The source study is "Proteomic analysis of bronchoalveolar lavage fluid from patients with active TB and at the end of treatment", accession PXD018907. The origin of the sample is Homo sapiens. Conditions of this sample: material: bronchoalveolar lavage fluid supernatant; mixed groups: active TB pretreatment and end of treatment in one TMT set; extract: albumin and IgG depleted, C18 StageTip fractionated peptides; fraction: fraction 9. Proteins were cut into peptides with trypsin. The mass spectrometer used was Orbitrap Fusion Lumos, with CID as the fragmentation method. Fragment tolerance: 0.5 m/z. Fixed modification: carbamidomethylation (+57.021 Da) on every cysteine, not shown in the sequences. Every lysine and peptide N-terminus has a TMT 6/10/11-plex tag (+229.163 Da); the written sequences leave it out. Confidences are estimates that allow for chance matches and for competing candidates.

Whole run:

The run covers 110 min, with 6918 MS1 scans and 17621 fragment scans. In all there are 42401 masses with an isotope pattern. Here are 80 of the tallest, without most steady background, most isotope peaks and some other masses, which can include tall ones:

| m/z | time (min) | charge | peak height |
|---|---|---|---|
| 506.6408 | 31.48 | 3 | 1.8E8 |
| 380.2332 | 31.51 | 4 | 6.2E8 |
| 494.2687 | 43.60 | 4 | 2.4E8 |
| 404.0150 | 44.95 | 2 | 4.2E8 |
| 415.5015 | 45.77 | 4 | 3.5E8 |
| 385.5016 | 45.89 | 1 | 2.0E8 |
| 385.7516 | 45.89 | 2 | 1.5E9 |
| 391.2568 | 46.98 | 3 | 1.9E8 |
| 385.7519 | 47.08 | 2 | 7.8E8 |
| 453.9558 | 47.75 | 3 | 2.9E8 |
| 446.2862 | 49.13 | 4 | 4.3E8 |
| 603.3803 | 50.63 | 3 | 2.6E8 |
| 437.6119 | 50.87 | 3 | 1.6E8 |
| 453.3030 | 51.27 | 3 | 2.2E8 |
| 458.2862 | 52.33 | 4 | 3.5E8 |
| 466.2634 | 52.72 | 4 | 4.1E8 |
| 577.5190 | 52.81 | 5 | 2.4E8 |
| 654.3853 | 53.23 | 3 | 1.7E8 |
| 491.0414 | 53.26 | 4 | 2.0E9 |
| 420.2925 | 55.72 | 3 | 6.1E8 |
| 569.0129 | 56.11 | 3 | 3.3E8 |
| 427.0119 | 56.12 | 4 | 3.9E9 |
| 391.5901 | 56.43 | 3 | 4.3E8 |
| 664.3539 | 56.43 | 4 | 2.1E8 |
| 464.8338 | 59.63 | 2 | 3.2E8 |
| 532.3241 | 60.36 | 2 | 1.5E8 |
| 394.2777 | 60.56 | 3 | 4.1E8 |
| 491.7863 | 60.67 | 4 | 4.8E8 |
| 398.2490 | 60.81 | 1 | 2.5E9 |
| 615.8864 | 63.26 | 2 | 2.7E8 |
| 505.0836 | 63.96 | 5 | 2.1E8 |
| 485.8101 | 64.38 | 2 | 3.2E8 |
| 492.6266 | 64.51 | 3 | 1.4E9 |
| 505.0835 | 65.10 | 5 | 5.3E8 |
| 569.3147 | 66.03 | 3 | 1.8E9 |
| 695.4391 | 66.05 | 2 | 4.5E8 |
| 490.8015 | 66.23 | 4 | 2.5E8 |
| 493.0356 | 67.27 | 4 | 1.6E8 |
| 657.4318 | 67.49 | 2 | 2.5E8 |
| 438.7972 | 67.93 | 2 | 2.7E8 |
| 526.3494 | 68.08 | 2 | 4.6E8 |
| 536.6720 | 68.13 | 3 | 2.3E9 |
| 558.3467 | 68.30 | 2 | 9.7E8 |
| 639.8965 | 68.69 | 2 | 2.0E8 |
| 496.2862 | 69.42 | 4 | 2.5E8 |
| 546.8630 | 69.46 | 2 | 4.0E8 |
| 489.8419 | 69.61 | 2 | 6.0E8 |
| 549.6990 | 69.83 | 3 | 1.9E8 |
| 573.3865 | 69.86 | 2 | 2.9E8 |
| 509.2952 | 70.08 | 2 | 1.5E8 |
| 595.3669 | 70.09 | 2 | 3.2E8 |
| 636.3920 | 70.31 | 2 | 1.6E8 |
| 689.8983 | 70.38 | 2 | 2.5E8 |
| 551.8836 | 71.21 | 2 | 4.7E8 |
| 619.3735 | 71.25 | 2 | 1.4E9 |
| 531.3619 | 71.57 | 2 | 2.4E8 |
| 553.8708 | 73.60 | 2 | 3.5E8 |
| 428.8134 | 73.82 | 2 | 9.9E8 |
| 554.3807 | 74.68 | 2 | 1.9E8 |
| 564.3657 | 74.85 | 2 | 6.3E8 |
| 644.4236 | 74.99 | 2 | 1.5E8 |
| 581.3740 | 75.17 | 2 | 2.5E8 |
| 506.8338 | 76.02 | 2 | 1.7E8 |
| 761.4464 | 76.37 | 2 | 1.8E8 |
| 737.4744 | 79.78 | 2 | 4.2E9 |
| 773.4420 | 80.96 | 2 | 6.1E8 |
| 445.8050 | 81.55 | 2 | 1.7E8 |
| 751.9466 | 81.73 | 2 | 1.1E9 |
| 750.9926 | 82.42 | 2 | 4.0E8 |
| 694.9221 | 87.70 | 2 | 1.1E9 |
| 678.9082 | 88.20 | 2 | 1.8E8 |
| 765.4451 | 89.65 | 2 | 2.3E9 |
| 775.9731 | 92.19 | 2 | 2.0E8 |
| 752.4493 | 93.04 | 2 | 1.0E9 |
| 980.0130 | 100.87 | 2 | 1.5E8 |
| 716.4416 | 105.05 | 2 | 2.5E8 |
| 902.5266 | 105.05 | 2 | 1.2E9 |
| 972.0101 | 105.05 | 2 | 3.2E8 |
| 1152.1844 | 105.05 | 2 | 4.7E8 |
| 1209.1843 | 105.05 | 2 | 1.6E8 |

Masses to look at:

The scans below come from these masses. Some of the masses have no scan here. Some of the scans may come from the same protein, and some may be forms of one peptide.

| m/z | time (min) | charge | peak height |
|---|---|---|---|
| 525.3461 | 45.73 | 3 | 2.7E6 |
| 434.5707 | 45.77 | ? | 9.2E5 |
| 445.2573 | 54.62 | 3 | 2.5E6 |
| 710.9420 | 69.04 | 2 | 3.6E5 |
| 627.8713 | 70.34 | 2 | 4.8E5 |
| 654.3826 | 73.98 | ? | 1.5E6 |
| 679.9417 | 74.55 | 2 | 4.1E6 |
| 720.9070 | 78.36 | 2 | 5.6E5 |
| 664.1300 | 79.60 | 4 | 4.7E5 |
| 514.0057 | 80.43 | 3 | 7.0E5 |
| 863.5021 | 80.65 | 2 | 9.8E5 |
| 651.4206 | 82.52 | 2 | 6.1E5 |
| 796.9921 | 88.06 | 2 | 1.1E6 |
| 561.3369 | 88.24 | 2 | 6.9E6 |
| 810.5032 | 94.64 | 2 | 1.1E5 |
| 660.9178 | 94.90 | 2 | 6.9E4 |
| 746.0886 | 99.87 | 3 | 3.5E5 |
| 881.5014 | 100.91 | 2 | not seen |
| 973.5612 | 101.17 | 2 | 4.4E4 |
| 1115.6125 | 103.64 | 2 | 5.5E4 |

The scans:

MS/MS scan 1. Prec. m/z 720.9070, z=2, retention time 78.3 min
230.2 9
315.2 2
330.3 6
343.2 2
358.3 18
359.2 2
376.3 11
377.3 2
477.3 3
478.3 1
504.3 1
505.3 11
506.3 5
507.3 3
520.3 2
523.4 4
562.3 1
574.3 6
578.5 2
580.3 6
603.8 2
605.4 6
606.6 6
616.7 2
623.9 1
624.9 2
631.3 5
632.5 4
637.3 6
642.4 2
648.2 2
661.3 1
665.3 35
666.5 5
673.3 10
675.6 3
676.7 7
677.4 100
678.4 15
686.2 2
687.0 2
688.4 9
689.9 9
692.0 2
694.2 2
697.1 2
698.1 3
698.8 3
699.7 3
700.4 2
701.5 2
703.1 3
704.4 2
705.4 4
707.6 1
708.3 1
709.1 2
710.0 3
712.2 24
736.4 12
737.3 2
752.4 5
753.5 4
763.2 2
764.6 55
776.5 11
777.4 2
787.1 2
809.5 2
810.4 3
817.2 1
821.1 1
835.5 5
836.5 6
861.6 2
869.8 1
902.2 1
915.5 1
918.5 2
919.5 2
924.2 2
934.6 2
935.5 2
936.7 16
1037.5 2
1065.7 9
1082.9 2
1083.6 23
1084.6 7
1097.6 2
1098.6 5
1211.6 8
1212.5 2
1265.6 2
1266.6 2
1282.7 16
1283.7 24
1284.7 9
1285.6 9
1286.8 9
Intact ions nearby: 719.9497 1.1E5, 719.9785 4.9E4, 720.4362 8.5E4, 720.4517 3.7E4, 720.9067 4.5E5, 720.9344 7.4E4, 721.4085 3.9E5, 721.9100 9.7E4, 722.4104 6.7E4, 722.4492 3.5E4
Suggested sequence: QFCVPGFK
Certainty: high
Lower-ranked matches: n/a
Annotated peaks: 330.3 [a_1]; 358.3 [b_1]; 376.3 [y_1]; 377.3 [y_1 13C]; 477.3 [a_2]; 505.3 [b_2]; 523.4 [y_2]; 580.3 [y_3]; 637.3 [a_3]; 665.3 [b_3]; 666.5 [b_3 13C]; 677.4 [y_4]; 678.4 [y_4 13C]; 712.2 [prec-18^2]; 764.6 [b_4]; 776.5 [y_5]; 777.4 [y_5 13C]; 919.5 [y_6-17]; 936.7 [y_6]; 1065.7 [b_7]; 1083.6 [y_7]; 1084.6 [y_7 13C]

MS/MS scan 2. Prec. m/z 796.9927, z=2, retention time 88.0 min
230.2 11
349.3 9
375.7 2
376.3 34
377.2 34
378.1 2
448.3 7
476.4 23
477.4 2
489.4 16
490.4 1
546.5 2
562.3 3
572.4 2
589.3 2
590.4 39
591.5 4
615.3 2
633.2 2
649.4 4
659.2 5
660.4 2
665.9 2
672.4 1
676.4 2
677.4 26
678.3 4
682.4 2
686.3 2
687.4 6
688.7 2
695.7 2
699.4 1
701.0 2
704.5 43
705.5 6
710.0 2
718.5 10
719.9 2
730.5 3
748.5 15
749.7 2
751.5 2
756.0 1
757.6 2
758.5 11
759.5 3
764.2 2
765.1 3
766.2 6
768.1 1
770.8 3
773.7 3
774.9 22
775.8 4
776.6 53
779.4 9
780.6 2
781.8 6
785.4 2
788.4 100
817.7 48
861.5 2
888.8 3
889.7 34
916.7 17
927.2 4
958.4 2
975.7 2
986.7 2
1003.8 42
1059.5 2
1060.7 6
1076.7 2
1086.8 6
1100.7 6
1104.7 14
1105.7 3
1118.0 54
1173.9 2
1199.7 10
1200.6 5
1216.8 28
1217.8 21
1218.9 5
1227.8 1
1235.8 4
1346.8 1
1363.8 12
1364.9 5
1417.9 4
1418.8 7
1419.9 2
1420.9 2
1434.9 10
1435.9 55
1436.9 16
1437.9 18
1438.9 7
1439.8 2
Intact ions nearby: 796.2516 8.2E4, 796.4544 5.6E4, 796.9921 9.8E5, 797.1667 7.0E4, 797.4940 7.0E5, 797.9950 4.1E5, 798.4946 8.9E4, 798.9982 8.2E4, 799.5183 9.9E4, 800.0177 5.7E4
Suggested sequence: FVNSVINTLK
Certainty: high
Lower-ranked matches: n/a
Annotated peaks: 349.3 [a_1]; 376.3 [y_1]; 377.2 [b_1]; 378.1 [b_1 13C]; 448.3 [a_2]; 476.4 [b_2]; 477.4 [b_2 13C]; 489.4 [y_2]; 490.4 [y_2 13C]; 562.3 [a_3]; 590.4 [b_3 or y_3]; 649.4 [a_4]; 677.4 [b_4]; 678.3 [b_4 13C]; 687.4 [y_4-17]; 704.5 [y_4]; 705.5 [y_4 13C]; 748.5 [a_5]; 758.5 [b_5-18]; 776.6 [b_5]; 788.4 [prec-18^2]; 817.7 [y_5]; 889.7 [b_6]; 916.7 [y_6]; 975.7 [a_7]; 1003.8 [y_7]; 1086.8 [b_8-18]; 1100.7 [y_8-17]; 1104.7 [b_8]; 1105.7 [b_8 13C]; 1118.0 [y_8]; 1199.7 [b_9-18 or y_9-17]; 1216.8 [y_9]

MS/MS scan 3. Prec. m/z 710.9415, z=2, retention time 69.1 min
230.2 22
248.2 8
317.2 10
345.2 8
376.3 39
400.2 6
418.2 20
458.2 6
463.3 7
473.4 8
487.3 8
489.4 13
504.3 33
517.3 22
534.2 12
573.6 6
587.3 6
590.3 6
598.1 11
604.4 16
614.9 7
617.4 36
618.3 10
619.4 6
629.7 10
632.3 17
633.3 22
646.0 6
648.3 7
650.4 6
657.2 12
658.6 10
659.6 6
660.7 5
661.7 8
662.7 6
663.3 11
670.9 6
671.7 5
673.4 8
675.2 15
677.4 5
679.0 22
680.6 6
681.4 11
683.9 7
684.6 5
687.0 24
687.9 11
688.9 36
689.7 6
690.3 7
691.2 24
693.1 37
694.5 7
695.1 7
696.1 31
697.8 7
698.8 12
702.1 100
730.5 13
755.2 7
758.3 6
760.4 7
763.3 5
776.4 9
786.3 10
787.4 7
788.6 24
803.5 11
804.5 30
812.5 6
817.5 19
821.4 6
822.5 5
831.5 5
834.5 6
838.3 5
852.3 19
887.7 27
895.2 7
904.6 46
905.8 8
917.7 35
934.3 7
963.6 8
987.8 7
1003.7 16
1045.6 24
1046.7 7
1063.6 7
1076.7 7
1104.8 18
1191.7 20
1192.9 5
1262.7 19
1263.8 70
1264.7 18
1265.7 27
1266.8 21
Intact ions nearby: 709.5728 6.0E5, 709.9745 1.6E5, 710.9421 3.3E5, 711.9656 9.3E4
Suggested sequence: STVSSLLQK
Certainty: high
Lower-ranked matches: n/a
Annotated peaks: 317.2 [b_1]; 376.3 [y_1]; 400.2 [b_2-18]; 418.2 [b_2]; 487.3 [y_2-17]; 489.4 [a_3]; 504.3 [y_2]; 517.3 [b_3]; 604.4 [b_4]; 617.4 [y_3]; 618.3 [y_3 13C]; 673.4 [b_5-18]; 691.2 [b_5]; 702.1 [prec-18^2]; 730.5 [y_4]; 776.4 [a_6]; 804.5 [b_6]; 817.5 [y_5]; 904.6 [y_6]; 917.7 [b_7]; 1003.7 [y_7]; 1045.6 [b_8]; 1046.7 [b_8 13C]; 1104.8 [y_8]

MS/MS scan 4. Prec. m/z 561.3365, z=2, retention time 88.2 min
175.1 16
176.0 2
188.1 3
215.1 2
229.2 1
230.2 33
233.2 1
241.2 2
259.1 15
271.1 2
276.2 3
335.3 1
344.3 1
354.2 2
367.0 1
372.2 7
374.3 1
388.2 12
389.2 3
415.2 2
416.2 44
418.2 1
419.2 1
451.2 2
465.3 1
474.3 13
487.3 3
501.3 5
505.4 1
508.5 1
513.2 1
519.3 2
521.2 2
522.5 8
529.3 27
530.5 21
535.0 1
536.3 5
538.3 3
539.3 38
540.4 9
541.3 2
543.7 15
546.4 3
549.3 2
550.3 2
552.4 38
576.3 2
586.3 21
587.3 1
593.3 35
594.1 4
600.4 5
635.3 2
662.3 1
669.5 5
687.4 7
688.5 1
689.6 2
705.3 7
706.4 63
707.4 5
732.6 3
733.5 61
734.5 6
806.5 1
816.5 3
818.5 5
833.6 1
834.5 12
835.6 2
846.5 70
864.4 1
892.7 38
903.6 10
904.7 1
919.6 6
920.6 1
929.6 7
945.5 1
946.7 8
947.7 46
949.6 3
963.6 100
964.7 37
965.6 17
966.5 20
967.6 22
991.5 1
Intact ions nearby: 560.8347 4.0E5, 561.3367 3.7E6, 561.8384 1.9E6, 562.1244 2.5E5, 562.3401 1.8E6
Suggested sequence: WIGFLTR
Certainty: high
Lower-ranked matches: n/a
Annotated peaks: 175.1 [y_1]; 259.1 [y_2-17]; 276.2 [y_2]; 372.2 [y_3-17]; 388.2 [a_1]; 389.2 [y_3]; 416.2 [b_1]; 501.3 [a_2]; 529.3 [b_2]; 536.3 [y_4]; 552.4 [prec-18^2]; 586.3 [b_3]; 587.3 [b_3 13C]; 593.3 [y_5]; 594.1 [y_5 13C]; 706.4 [y_6]; 707.4 [y_6 13C]; 733.5 [b_4]; 734.5 [b_4 13C]; 818.5 [a_5]; 846.5 [b_5]; 919.6 [a_6]; 929.6 [b_6-18]

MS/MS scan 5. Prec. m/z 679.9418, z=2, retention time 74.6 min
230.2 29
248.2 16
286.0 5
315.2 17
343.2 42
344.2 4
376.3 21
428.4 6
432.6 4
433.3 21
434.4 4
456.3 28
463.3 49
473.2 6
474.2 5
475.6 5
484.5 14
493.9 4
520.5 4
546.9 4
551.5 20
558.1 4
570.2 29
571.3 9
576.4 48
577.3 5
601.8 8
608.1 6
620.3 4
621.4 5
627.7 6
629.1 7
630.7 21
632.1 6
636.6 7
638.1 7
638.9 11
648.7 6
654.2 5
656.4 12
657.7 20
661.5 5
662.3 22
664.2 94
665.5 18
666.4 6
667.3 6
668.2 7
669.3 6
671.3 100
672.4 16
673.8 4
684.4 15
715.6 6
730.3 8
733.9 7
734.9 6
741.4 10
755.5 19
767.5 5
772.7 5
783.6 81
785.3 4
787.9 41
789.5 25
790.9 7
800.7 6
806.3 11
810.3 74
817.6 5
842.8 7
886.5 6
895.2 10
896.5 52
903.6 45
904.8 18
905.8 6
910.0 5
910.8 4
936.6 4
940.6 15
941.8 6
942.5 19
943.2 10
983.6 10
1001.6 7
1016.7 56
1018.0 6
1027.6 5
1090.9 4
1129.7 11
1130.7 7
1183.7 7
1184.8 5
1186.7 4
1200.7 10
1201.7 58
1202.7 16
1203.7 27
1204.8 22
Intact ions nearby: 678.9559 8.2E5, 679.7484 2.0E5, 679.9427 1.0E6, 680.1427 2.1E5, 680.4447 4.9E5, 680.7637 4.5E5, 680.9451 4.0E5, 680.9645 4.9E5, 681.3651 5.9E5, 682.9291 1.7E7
Suggested sequence: LLNNVISK
Certainty: high
Lower-ranked matches: n/a
Annotated peaks: 315.2 [a_1]; 343.2 [b_1]; 376.3 [y_1]; 428.4 [a_2]; 456.3 [b_2]; 463.3 [y_2]; 576.4 [y_3]; 577.3 [y_3 13C]; 656.4 [a_4]; 671.3 [prec-18^2]; 684.4 [b_4]; 755.5 [a_5]; 783.6 [b_5]; 789.5 [y_5]; 886.5 [y_6-17]; 896.5 [b_6]; 903.6 [y_6]; 904.8 [y_6 13C]; 983.6 [b_7]; 1016.7 [y_7]

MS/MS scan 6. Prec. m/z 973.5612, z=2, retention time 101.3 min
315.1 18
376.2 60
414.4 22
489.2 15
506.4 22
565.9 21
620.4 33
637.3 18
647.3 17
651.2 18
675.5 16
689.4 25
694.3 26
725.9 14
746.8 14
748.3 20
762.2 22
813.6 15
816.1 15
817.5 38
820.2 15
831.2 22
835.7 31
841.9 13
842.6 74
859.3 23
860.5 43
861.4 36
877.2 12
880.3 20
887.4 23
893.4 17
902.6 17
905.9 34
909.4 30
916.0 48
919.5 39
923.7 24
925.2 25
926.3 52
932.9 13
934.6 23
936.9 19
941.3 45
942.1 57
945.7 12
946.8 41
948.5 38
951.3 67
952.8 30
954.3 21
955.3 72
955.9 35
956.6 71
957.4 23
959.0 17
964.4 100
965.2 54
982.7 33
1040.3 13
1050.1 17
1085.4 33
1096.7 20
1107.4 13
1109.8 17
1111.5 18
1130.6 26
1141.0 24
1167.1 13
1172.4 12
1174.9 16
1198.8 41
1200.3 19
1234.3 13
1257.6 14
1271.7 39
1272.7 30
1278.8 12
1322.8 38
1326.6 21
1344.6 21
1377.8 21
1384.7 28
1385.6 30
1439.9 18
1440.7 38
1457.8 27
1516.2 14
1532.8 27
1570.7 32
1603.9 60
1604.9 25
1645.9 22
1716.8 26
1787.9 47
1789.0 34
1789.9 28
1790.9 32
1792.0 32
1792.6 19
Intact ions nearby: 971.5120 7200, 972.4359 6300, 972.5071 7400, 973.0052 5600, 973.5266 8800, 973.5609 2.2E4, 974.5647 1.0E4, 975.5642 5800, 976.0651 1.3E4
Suggested sequence: IYNQSFFQSLLK
Certainty: high
Lower-ranked matches: n/a
Annotated peaks: 315.1 [a_1]; 376.2 [y_1]; 489.2 [y_2]; 506.4 [b_2]; 620.4 [b_3]; 689.4 [y_4]; 748.3 [b_4]; 817.5 [y_5]; 1111.5 [y_7 or b_7-18]; 1198.8 [y_8]; 1257.6 [b_8]; 1326.6 [y_9 or b_9-18]; 1344.6 [b_9]; 1440.7 [y_10]; 1457.8 [b_10]; 1570.7 [b_11]; 1603.9 [y_11]; 1604.9 [y_11 13C]

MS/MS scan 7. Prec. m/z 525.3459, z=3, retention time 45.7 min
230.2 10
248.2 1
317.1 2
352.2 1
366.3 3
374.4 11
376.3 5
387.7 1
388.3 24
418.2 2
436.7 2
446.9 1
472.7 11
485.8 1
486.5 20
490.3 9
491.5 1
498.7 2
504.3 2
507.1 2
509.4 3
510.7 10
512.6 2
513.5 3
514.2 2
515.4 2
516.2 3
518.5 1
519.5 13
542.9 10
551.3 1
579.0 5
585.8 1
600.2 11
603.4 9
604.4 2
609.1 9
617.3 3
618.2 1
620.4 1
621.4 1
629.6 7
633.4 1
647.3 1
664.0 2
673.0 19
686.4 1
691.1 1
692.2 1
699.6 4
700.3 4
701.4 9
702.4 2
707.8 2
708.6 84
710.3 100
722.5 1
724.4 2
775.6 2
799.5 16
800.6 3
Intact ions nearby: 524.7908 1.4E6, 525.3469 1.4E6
Suggested sequence: STKPVLNK
Certainty: high
Lower-ranked matches: n/a
Annotated peaks: 376.3 [y_1]; 388.3 [b_3^2]; 486.5 [b_5^2]; 490.3 [y_2]; 519.5 [prec-18^3]; 542.9 [b_6^2]; 579.0 [y_6^2]; 600.2 [b_7^2]; 603.4 [y_3]; 604.4 [y_3 13C]; 629.6 [y_7^2]; 799.5 [y_5]; 800.6 [y_5 13C]

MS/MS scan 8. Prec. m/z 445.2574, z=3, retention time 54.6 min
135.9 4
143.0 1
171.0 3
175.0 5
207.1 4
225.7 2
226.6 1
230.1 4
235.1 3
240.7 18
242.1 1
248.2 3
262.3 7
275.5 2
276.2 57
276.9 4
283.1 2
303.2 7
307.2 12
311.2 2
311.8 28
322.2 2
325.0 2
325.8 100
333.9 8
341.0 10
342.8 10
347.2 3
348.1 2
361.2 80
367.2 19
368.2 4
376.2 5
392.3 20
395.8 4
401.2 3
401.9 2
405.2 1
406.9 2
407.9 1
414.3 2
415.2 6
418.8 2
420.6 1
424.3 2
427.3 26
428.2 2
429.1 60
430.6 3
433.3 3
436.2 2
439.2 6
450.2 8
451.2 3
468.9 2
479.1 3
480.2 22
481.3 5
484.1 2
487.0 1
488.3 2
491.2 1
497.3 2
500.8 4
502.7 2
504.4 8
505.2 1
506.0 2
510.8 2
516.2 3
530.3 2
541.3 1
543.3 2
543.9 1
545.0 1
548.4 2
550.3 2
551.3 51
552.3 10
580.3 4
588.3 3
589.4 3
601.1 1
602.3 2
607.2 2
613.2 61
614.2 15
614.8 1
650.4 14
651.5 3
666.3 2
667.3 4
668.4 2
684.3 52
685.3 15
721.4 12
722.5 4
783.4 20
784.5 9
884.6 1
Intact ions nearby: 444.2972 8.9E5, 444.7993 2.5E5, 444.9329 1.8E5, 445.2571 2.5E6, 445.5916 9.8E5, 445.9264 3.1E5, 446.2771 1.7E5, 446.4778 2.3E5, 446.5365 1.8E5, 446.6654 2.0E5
Suggested sequence: HLAVAYFQR
Certainty: high
Lower-ranked matches: n/a
Annotated peaks: 175.0 [y_1]; 240.7 [b_2^2]; 276.2 [b_3^2]; 303.2 [y_2]; 307.2 [y_4^2]; 325.8 [b_4^2]; 342.8 [y_5^2]; 361.2 [b_5^2]; 367.2 [b_1]; 368.2 [b_1 13C]; 392.3 [y_6^2]; 450.2 [y_3]; 451.2 [y_3 13C]; 480.2 [b_2]; 481.3 [b_2 13C]; 551.3 [b_3]; 552.3 [b_3 13C]; 580.3 [b_8^2]; 613.2 [y_4]; 614.2 [y_4 13C]; 650.4 [b_4]; 651.5 [b_4 13C]; 667.3 [y_5-17]; 668.4 [y_5-17 13C]; 684.3 [y_5]; 685.3 [y_5 13C]; 721.4 [b_5]; 722.5 [b_5 13C]; 783.4 [y_6]; 784.5 [y_6 13C]

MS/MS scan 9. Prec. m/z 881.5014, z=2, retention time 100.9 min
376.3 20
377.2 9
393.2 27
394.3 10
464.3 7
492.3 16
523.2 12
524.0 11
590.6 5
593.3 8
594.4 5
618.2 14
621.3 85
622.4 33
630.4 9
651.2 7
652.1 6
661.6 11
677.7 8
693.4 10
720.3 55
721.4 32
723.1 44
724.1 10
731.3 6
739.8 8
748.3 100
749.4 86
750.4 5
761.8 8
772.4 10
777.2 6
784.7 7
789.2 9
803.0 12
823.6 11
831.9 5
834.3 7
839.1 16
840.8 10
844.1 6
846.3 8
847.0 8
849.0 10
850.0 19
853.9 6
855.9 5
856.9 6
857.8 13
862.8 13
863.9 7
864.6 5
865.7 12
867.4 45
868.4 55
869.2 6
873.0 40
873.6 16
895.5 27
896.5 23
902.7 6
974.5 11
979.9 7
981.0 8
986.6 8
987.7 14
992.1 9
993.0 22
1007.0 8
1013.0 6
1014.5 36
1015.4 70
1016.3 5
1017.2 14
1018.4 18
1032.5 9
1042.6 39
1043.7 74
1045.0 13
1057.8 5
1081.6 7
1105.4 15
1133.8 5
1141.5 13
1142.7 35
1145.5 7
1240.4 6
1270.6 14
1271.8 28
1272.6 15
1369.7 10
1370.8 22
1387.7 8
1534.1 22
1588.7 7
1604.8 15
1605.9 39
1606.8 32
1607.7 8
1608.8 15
Suggested sequence: YVEVFFPQFK
Certainty: high
Lower-ranked matches: n/a
Annotated peaks: 376.3 [y_1]; 393.2 [b_1]; 394.3 [b_1 13C]; 464.3 [a_2]; 492.3 [b_2]; 523.2 [y_2]; 593.3 [a_3]; 621.3 [b_3]; 622.4 [b_3 13C]; 651.2 [y_3]; 720.3 [b_4]; 721.4 [b_4 13C]; 731.3 [y_4-17]; 748.3 [y_4]; 867.4 [b_5]; 895.5 [y_5]; 1014.5 [b_6]; 1042.6 [y_6]; 1141.5 [y_7]; 1270.6 [y_8]; 1369.7 [y_9]

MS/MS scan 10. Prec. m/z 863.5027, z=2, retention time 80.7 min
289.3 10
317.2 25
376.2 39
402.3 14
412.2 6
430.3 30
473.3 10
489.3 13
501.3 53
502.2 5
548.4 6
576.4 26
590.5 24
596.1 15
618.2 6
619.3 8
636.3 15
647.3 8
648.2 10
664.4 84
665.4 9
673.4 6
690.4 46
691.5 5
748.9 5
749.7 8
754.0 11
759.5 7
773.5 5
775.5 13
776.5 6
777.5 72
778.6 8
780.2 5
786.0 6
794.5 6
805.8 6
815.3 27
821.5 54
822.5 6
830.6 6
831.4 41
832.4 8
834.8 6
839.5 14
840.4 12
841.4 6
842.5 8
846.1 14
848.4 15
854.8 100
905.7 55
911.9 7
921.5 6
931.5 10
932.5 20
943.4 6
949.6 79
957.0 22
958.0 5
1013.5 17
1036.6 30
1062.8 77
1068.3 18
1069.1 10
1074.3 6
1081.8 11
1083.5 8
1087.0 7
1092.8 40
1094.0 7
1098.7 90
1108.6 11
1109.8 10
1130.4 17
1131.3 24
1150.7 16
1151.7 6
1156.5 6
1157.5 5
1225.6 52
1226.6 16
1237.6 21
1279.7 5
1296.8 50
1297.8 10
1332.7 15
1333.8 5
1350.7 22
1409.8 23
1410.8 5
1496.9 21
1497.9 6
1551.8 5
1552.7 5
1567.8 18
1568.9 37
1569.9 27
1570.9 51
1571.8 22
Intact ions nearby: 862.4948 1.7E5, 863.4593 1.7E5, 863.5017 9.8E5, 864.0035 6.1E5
Suggested sequence: SIAYLQMNSLK
Certainty: high
Lower-ranked matches: n/a
Annotated peaks: 289.3 [a_1]; 317.2 [b_1]; 376.2 [y_1]; 402.3 [a_2]; 412.2 [b_2-18]; 430.3 [b_2]; 473.3 [a_3]; 489.3 [y_2]; 501.3 [b_3]; 502.2 [b_3 13C]; 576.4 [y_3]; 636.3 [a_4]; 664.4 [b_4]; 665.4 [b_4 13C]; 673.4 [y_4-17]; 690.4 [y_4]; 691.5 [y_4 13C]; 759.5 [b_5-18]; 777.5 [b_5]; 778.6 [b_5 13C]; 821.5 [y_5]; 822.5 [y_5 13C]; 854.8 [prec-18^2]; 931.5 [y_6-18]; 932.5 [y_6-17]; 949.6 [y_6]; 1036.6 [b_7]; 1062.8 [y_7]; 1150.7 [b_8]; 1151.7 [b_8 13C]; 1225.6 [y_8]; 1226.6 [y_8 13C]; 1237.6 [b_9]; 1279.7 [y_9-17]; 1296.8 [y_9]; 1297.8 [y_9 13C]; 1332.7 [b_10-18]; 1350.7 [b_10]; 1409.8 [y_10]; 1410.8 [y_10 13C]

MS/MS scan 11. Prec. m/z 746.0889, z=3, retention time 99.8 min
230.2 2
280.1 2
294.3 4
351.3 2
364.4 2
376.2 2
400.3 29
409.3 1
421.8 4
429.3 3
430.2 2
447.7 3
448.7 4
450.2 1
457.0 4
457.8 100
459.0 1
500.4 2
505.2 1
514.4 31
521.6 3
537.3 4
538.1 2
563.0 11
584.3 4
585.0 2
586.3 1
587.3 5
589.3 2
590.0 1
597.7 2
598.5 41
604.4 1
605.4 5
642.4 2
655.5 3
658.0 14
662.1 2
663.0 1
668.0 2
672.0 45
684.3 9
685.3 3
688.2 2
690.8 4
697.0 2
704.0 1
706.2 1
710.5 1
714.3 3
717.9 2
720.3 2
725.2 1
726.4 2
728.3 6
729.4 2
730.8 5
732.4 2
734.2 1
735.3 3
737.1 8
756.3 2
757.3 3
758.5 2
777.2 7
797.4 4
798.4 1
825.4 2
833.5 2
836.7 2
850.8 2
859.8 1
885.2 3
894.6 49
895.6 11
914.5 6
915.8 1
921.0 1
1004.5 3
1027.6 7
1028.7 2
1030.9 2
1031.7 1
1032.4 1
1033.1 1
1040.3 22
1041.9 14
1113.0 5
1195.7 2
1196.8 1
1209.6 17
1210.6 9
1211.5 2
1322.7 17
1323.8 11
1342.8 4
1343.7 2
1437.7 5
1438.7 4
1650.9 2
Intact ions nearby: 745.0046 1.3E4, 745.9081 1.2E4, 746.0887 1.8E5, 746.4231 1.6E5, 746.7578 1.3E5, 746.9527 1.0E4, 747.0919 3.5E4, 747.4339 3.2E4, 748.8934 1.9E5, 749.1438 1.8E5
Suggested sequence: KPDDLPAFPLFSAFGR
Certainty: high
Lower-ranked matches: n/a
Annotated peaks: 294.3 [b_1^2]; 400.3 [b_3^2]; 447.7 [y_8^2]; 457.8 [b_4^2]; 514.4 [b_5^2]; 537.3 [y_5]; 538.1 [y_5 13C]; 563.0 [b_6^2]; 587.3 [b_1]; 598.5 [b_7^2]; 605.4 [y_11^2]; 672.0 [b_8^2]; 684.3 [y_6]; 685.3 [y_6 13C]; 797.4 [y_7]; 798.4 [y_7 13C]; 825.4 [y_15^2]; 894.6 [y_8]; 895.6 [y_8 13C]; 914.5 [b_4]; 1027.6 [b_5]; 1028.7 [b_5 13C]; 1195.7 [b_7]; 1196.8 [b_7 13C]; 1209.6 [y_11]; 1210.6 [y_11 13C]; 1322.7 [y_12]; 1323.8 [y_12 13C]; 1342.8 [b_8]; 1343.7 [b_8 13C]; 1437.7 [y_13]; 1438.7 [y_13 13C]

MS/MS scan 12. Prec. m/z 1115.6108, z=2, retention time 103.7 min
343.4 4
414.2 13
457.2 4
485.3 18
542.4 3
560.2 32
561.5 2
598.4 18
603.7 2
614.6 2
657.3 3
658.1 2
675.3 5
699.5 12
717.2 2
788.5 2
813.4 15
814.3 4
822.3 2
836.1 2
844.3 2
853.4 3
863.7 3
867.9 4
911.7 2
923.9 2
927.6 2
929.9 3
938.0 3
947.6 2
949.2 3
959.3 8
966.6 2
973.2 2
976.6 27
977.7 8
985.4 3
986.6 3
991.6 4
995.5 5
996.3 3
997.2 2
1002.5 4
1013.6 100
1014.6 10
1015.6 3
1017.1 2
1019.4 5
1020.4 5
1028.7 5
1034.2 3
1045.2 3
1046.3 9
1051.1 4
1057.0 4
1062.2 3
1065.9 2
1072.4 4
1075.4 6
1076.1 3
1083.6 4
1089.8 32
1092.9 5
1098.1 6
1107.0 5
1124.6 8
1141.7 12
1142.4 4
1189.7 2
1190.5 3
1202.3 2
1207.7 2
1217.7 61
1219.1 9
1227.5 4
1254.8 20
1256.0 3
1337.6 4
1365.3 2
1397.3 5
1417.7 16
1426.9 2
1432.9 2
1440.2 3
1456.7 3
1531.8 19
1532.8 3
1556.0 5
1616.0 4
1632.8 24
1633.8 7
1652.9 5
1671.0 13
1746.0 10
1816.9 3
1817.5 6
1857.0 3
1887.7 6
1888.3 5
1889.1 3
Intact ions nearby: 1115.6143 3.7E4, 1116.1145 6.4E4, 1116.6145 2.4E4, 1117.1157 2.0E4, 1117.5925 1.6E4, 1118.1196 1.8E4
Suggested sequence: LAALTNYLQPQLDWQAR
Certainty: high
Lower-ranked matches: n/a
Annotated peaks: 343.4 [b_1]; 414.2 [b_2]; 457.2 [a_3]; 485.3 [b_3]; 542.4 [y_4-18]; 560.2 [y_4]; 598.4 [b_4]; 657.3 [y_5-18]; 675.3 [y_5]; 699.5 [b_5]; 788.5 [y_6]; 813.4 [b_6]; 814.3 [b_6 13C]; 976.6 [b_7]; 977.7 [b_7 13C]; 995.5 [y_8-18]; 996.3 [y_8-18 13C]; 1013.6 [y_8]; 1014.6 [y_8 13C]; 1089.8 [b_8]; 1124.6 [y_9-17]; 1141.7 [y_9]; 1189.7 [a_9]; 1217.7 [b_9]; 1254.8 [y_10]; 1417.7 [y_11]; 1531.8 [y_12]; 1532.8 [y_12 13C]; 1556.0 [b_12]; 1632.8 [y_13]; 1633.8 [y_13 13C]; 1652.9 [b_13-18]; 1671.0 [b_13]; 1746.0 [y_14]; 1816.9 [y_15]; 1857.0 [b_14]

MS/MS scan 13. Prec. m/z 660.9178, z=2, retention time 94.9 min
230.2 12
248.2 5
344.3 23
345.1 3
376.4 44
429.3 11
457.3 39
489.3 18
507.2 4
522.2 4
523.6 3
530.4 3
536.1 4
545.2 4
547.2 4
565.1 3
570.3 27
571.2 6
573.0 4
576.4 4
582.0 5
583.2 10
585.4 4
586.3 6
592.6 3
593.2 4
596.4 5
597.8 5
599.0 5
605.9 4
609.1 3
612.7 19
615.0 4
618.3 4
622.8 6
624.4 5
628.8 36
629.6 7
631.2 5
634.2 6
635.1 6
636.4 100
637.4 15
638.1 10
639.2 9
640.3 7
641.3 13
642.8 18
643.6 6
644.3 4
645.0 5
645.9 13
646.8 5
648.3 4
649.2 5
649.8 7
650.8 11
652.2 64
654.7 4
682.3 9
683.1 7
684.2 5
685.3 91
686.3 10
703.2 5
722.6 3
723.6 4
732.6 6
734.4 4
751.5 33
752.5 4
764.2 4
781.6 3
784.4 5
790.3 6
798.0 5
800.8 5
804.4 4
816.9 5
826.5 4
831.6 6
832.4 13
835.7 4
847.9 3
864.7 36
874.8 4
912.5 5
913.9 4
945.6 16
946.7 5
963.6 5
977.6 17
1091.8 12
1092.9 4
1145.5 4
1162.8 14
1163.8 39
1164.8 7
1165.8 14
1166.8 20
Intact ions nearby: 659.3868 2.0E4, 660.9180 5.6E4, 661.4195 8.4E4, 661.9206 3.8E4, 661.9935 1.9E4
Suggested sequence: NLLDFIK
Certainty: fairly high
Lower-ranked matches: n/a
Annotated peaks: 344.3 [b_1]; 376.4 [y_4^2 or y_1]; 429.3 [a_2]; 457.3 [b_2]; 489.3 [y_2]; 570.3 [b_3]; 571.2 [b_3 13C]; 636.4 [y_3]; 637.4 [y_3 13C]; 652.2 [prec-18^2]; 685.3 [b_4]; 686.3 [b_4 13C]; 734.4 [y_4-17]; 751.5 [y_4]; 752.5 [y_4 13C]; 832.4 [b_5]; 864.7 [y_5]; 945.6 [b_6]; 946.7 [b_6 13C]; 977.6 [y_6]

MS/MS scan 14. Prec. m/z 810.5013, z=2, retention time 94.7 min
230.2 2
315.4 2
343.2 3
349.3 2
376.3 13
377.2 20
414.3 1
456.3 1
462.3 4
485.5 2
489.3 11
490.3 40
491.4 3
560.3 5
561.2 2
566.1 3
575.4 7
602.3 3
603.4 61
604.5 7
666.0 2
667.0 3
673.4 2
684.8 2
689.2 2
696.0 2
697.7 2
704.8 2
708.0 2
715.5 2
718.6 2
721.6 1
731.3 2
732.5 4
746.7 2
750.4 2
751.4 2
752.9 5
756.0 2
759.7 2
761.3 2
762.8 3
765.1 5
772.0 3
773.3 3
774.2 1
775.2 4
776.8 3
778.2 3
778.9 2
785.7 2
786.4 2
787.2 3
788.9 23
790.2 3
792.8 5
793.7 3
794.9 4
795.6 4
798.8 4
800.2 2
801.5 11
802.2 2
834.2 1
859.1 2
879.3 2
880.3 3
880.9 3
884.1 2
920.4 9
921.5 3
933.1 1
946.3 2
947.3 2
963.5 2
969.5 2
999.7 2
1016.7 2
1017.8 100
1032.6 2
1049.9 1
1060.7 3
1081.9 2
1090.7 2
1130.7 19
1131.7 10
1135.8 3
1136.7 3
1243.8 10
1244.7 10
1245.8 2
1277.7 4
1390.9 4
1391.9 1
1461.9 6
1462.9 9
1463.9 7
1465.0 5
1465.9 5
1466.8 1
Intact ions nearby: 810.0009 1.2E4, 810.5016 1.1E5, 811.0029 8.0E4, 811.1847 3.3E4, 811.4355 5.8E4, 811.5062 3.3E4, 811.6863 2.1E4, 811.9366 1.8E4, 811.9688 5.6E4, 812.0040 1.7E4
Suggested sequence: FIIPSCIAIK
Certainty: high
Lower-ranked matches: n/a
Annotated peaks: 349.3 [a_1]; 376.3 [y_1]; 377.2 [b_1]; 462.3 [a_2]; 489.3 [y_2]; 490.3 [b_2]; 491.4 [b_2 13C]; 560.3 [y_3]; 561.2 [y_3 13C]; 575.4 [a_3]; 603.4 [b_3]; 604.5 [b_3 13C]; 801.5 [prec-18^2]; 920.4 [y_6]; 921.5 [y_6 13C]; 1017.8 [y_7]; 1060.7 [b_7]; 1130.7 [y_8]; 1243.8 [y_9]; 1244.7 [b_9]; 1245.8 [b_9 13C]

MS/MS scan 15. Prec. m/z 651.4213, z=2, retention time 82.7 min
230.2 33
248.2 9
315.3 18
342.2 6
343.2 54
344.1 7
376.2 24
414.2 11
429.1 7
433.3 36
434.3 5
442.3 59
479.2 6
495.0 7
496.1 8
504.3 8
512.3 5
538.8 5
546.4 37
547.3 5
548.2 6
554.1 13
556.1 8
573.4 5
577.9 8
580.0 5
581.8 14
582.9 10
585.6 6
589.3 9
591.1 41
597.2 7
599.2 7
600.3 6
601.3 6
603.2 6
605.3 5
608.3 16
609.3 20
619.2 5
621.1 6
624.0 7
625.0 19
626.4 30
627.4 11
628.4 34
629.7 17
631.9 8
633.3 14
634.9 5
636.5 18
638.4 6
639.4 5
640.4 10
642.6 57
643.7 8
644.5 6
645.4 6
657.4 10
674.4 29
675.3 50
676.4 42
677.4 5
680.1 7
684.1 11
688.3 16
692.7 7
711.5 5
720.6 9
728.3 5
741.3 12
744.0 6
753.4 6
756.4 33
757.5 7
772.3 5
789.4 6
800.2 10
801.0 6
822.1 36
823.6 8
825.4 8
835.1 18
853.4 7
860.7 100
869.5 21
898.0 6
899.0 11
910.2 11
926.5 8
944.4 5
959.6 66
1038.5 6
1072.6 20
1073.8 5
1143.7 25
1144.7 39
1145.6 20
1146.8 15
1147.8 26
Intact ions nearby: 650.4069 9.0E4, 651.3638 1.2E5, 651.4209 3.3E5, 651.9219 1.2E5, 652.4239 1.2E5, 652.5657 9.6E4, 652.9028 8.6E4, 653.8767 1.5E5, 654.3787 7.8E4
Suggested sequence: LVWQLGK
Certainty: high
Lower-ranked matches: n/a
Annotated peaks: 315.3 [a_1]; 343.2 [b_1]; 376.2 [y_1]; 433.3 [y_2]; 434.3 [y_2 13C]; 442.3 [b_2]; 546.4 [y_3]; 547.3 [y_3 13C]; 628.4 [b_3]; 642.6 [prec-18^2]; 657.4 [y_4-17]; 674.4 [y_4]; 756.4 [b_4]; 757.5 [b_4 13C]; 860.7 [y_5]; 869.5 [b_5]; 926.5 [b_6]; 959.6 [y_6]

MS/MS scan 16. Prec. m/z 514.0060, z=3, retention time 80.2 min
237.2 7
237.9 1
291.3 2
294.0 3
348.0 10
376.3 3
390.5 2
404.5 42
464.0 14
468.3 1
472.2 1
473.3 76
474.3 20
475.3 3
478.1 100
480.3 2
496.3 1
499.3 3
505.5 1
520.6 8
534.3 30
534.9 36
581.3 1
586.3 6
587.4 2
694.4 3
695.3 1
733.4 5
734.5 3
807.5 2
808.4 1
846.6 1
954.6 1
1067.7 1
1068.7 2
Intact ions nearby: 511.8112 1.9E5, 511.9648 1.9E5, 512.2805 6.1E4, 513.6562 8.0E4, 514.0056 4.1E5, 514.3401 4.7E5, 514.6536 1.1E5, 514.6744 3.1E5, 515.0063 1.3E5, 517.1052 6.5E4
Suggested sequence: THILLFLPK
Certainty: high
Lower-ranked matches: n/a
Annotated peaks: 237.2 [y_2^2]; 294.0 [y_3^2]; 348.0 [b_4^2]; 376.3 [y_1]; 404.5 [b_5^2]; 468.3 [b_2]; 473.3 [y_2]; 474.3 [y_2 13C]; 478.1 [b_6^2]; 534.3 [b_7^2]; 581.3 [b_3]; 586.3 [y_3]; 587.4 [y_3 13C]; 694.4 [b_4]; 695.3 [b_4 13C]; 733.4 [y_4]; 807.5 [b_5]; 846.6 [y_5]; 954.6 [b_6]; 1067.7 [b_7]

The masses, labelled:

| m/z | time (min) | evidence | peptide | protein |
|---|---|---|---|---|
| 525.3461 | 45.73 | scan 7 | STKPVLNK | ASAH1 |
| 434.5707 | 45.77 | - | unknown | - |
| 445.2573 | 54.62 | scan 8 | HLAVAYFQR | NCF2 |
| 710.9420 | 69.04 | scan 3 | STVSSLLQK | BPIFA2 |
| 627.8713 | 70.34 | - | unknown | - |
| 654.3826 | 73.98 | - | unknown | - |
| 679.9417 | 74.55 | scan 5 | LLNNVISK | BPIFA2 |
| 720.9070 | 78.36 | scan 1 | QFCVPGFK | SLC44A2 |
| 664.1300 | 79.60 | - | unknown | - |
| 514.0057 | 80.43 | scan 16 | THILLFLPK | P4HB |
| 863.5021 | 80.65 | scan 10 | SIAYLQMNSLK | IGHV3-49 |
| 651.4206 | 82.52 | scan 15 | LVWQLGK | HSPH1 |
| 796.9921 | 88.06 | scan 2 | FVNSVINTLK | BPIFA2 |
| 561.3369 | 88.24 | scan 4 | WIGFLTR | ASAH1 |
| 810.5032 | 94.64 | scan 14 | FIIPSCIAIK | ACTR3 |
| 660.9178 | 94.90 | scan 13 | NLLDFIK | P4HB (or a close relative) |
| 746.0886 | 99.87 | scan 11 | KPDDLPAFPLFSAFGR | SLC44A2 |
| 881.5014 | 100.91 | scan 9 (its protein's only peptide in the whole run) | YVEVFFPQFK | SERPINB7 (rests on one peptide) |
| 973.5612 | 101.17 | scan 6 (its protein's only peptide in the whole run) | IYNQSFFQSLLK | MICAL1 (rests on one peptide) |
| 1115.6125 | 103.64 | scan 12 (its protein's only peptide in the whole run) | LAALTNYLQPQLDWQAR | TANGO2 (rests on one peptide) |

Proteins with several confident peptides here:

- Scans 1 and 11: 2 peptides of Choline transporter-like protein 2 (SLC44A2, Q8IWA5). These scans cover residues 137-144 and 481-496 of its 706 residues.
- Scans 2, 3 and 5: 3 peptides of BPI fold-containing family A member 2 (BPIFA2, Q96DR5). These scans cover residues 84-91 and 196-214 of its 249 residues.
- Scans 4 and 7: 2 peptides of Acid ceramidase (ASAH1, Q13510). These scans cover residues 248-254 and 359-366 of its 395 residues.
- Scans 13 and 16: 2 peptides of Protein disulfide-isomerase (P4HB, P07237). These scans cover residues 224-230 and 255-263 of its 508 residues. 1 of the peptides could also come from a close relative.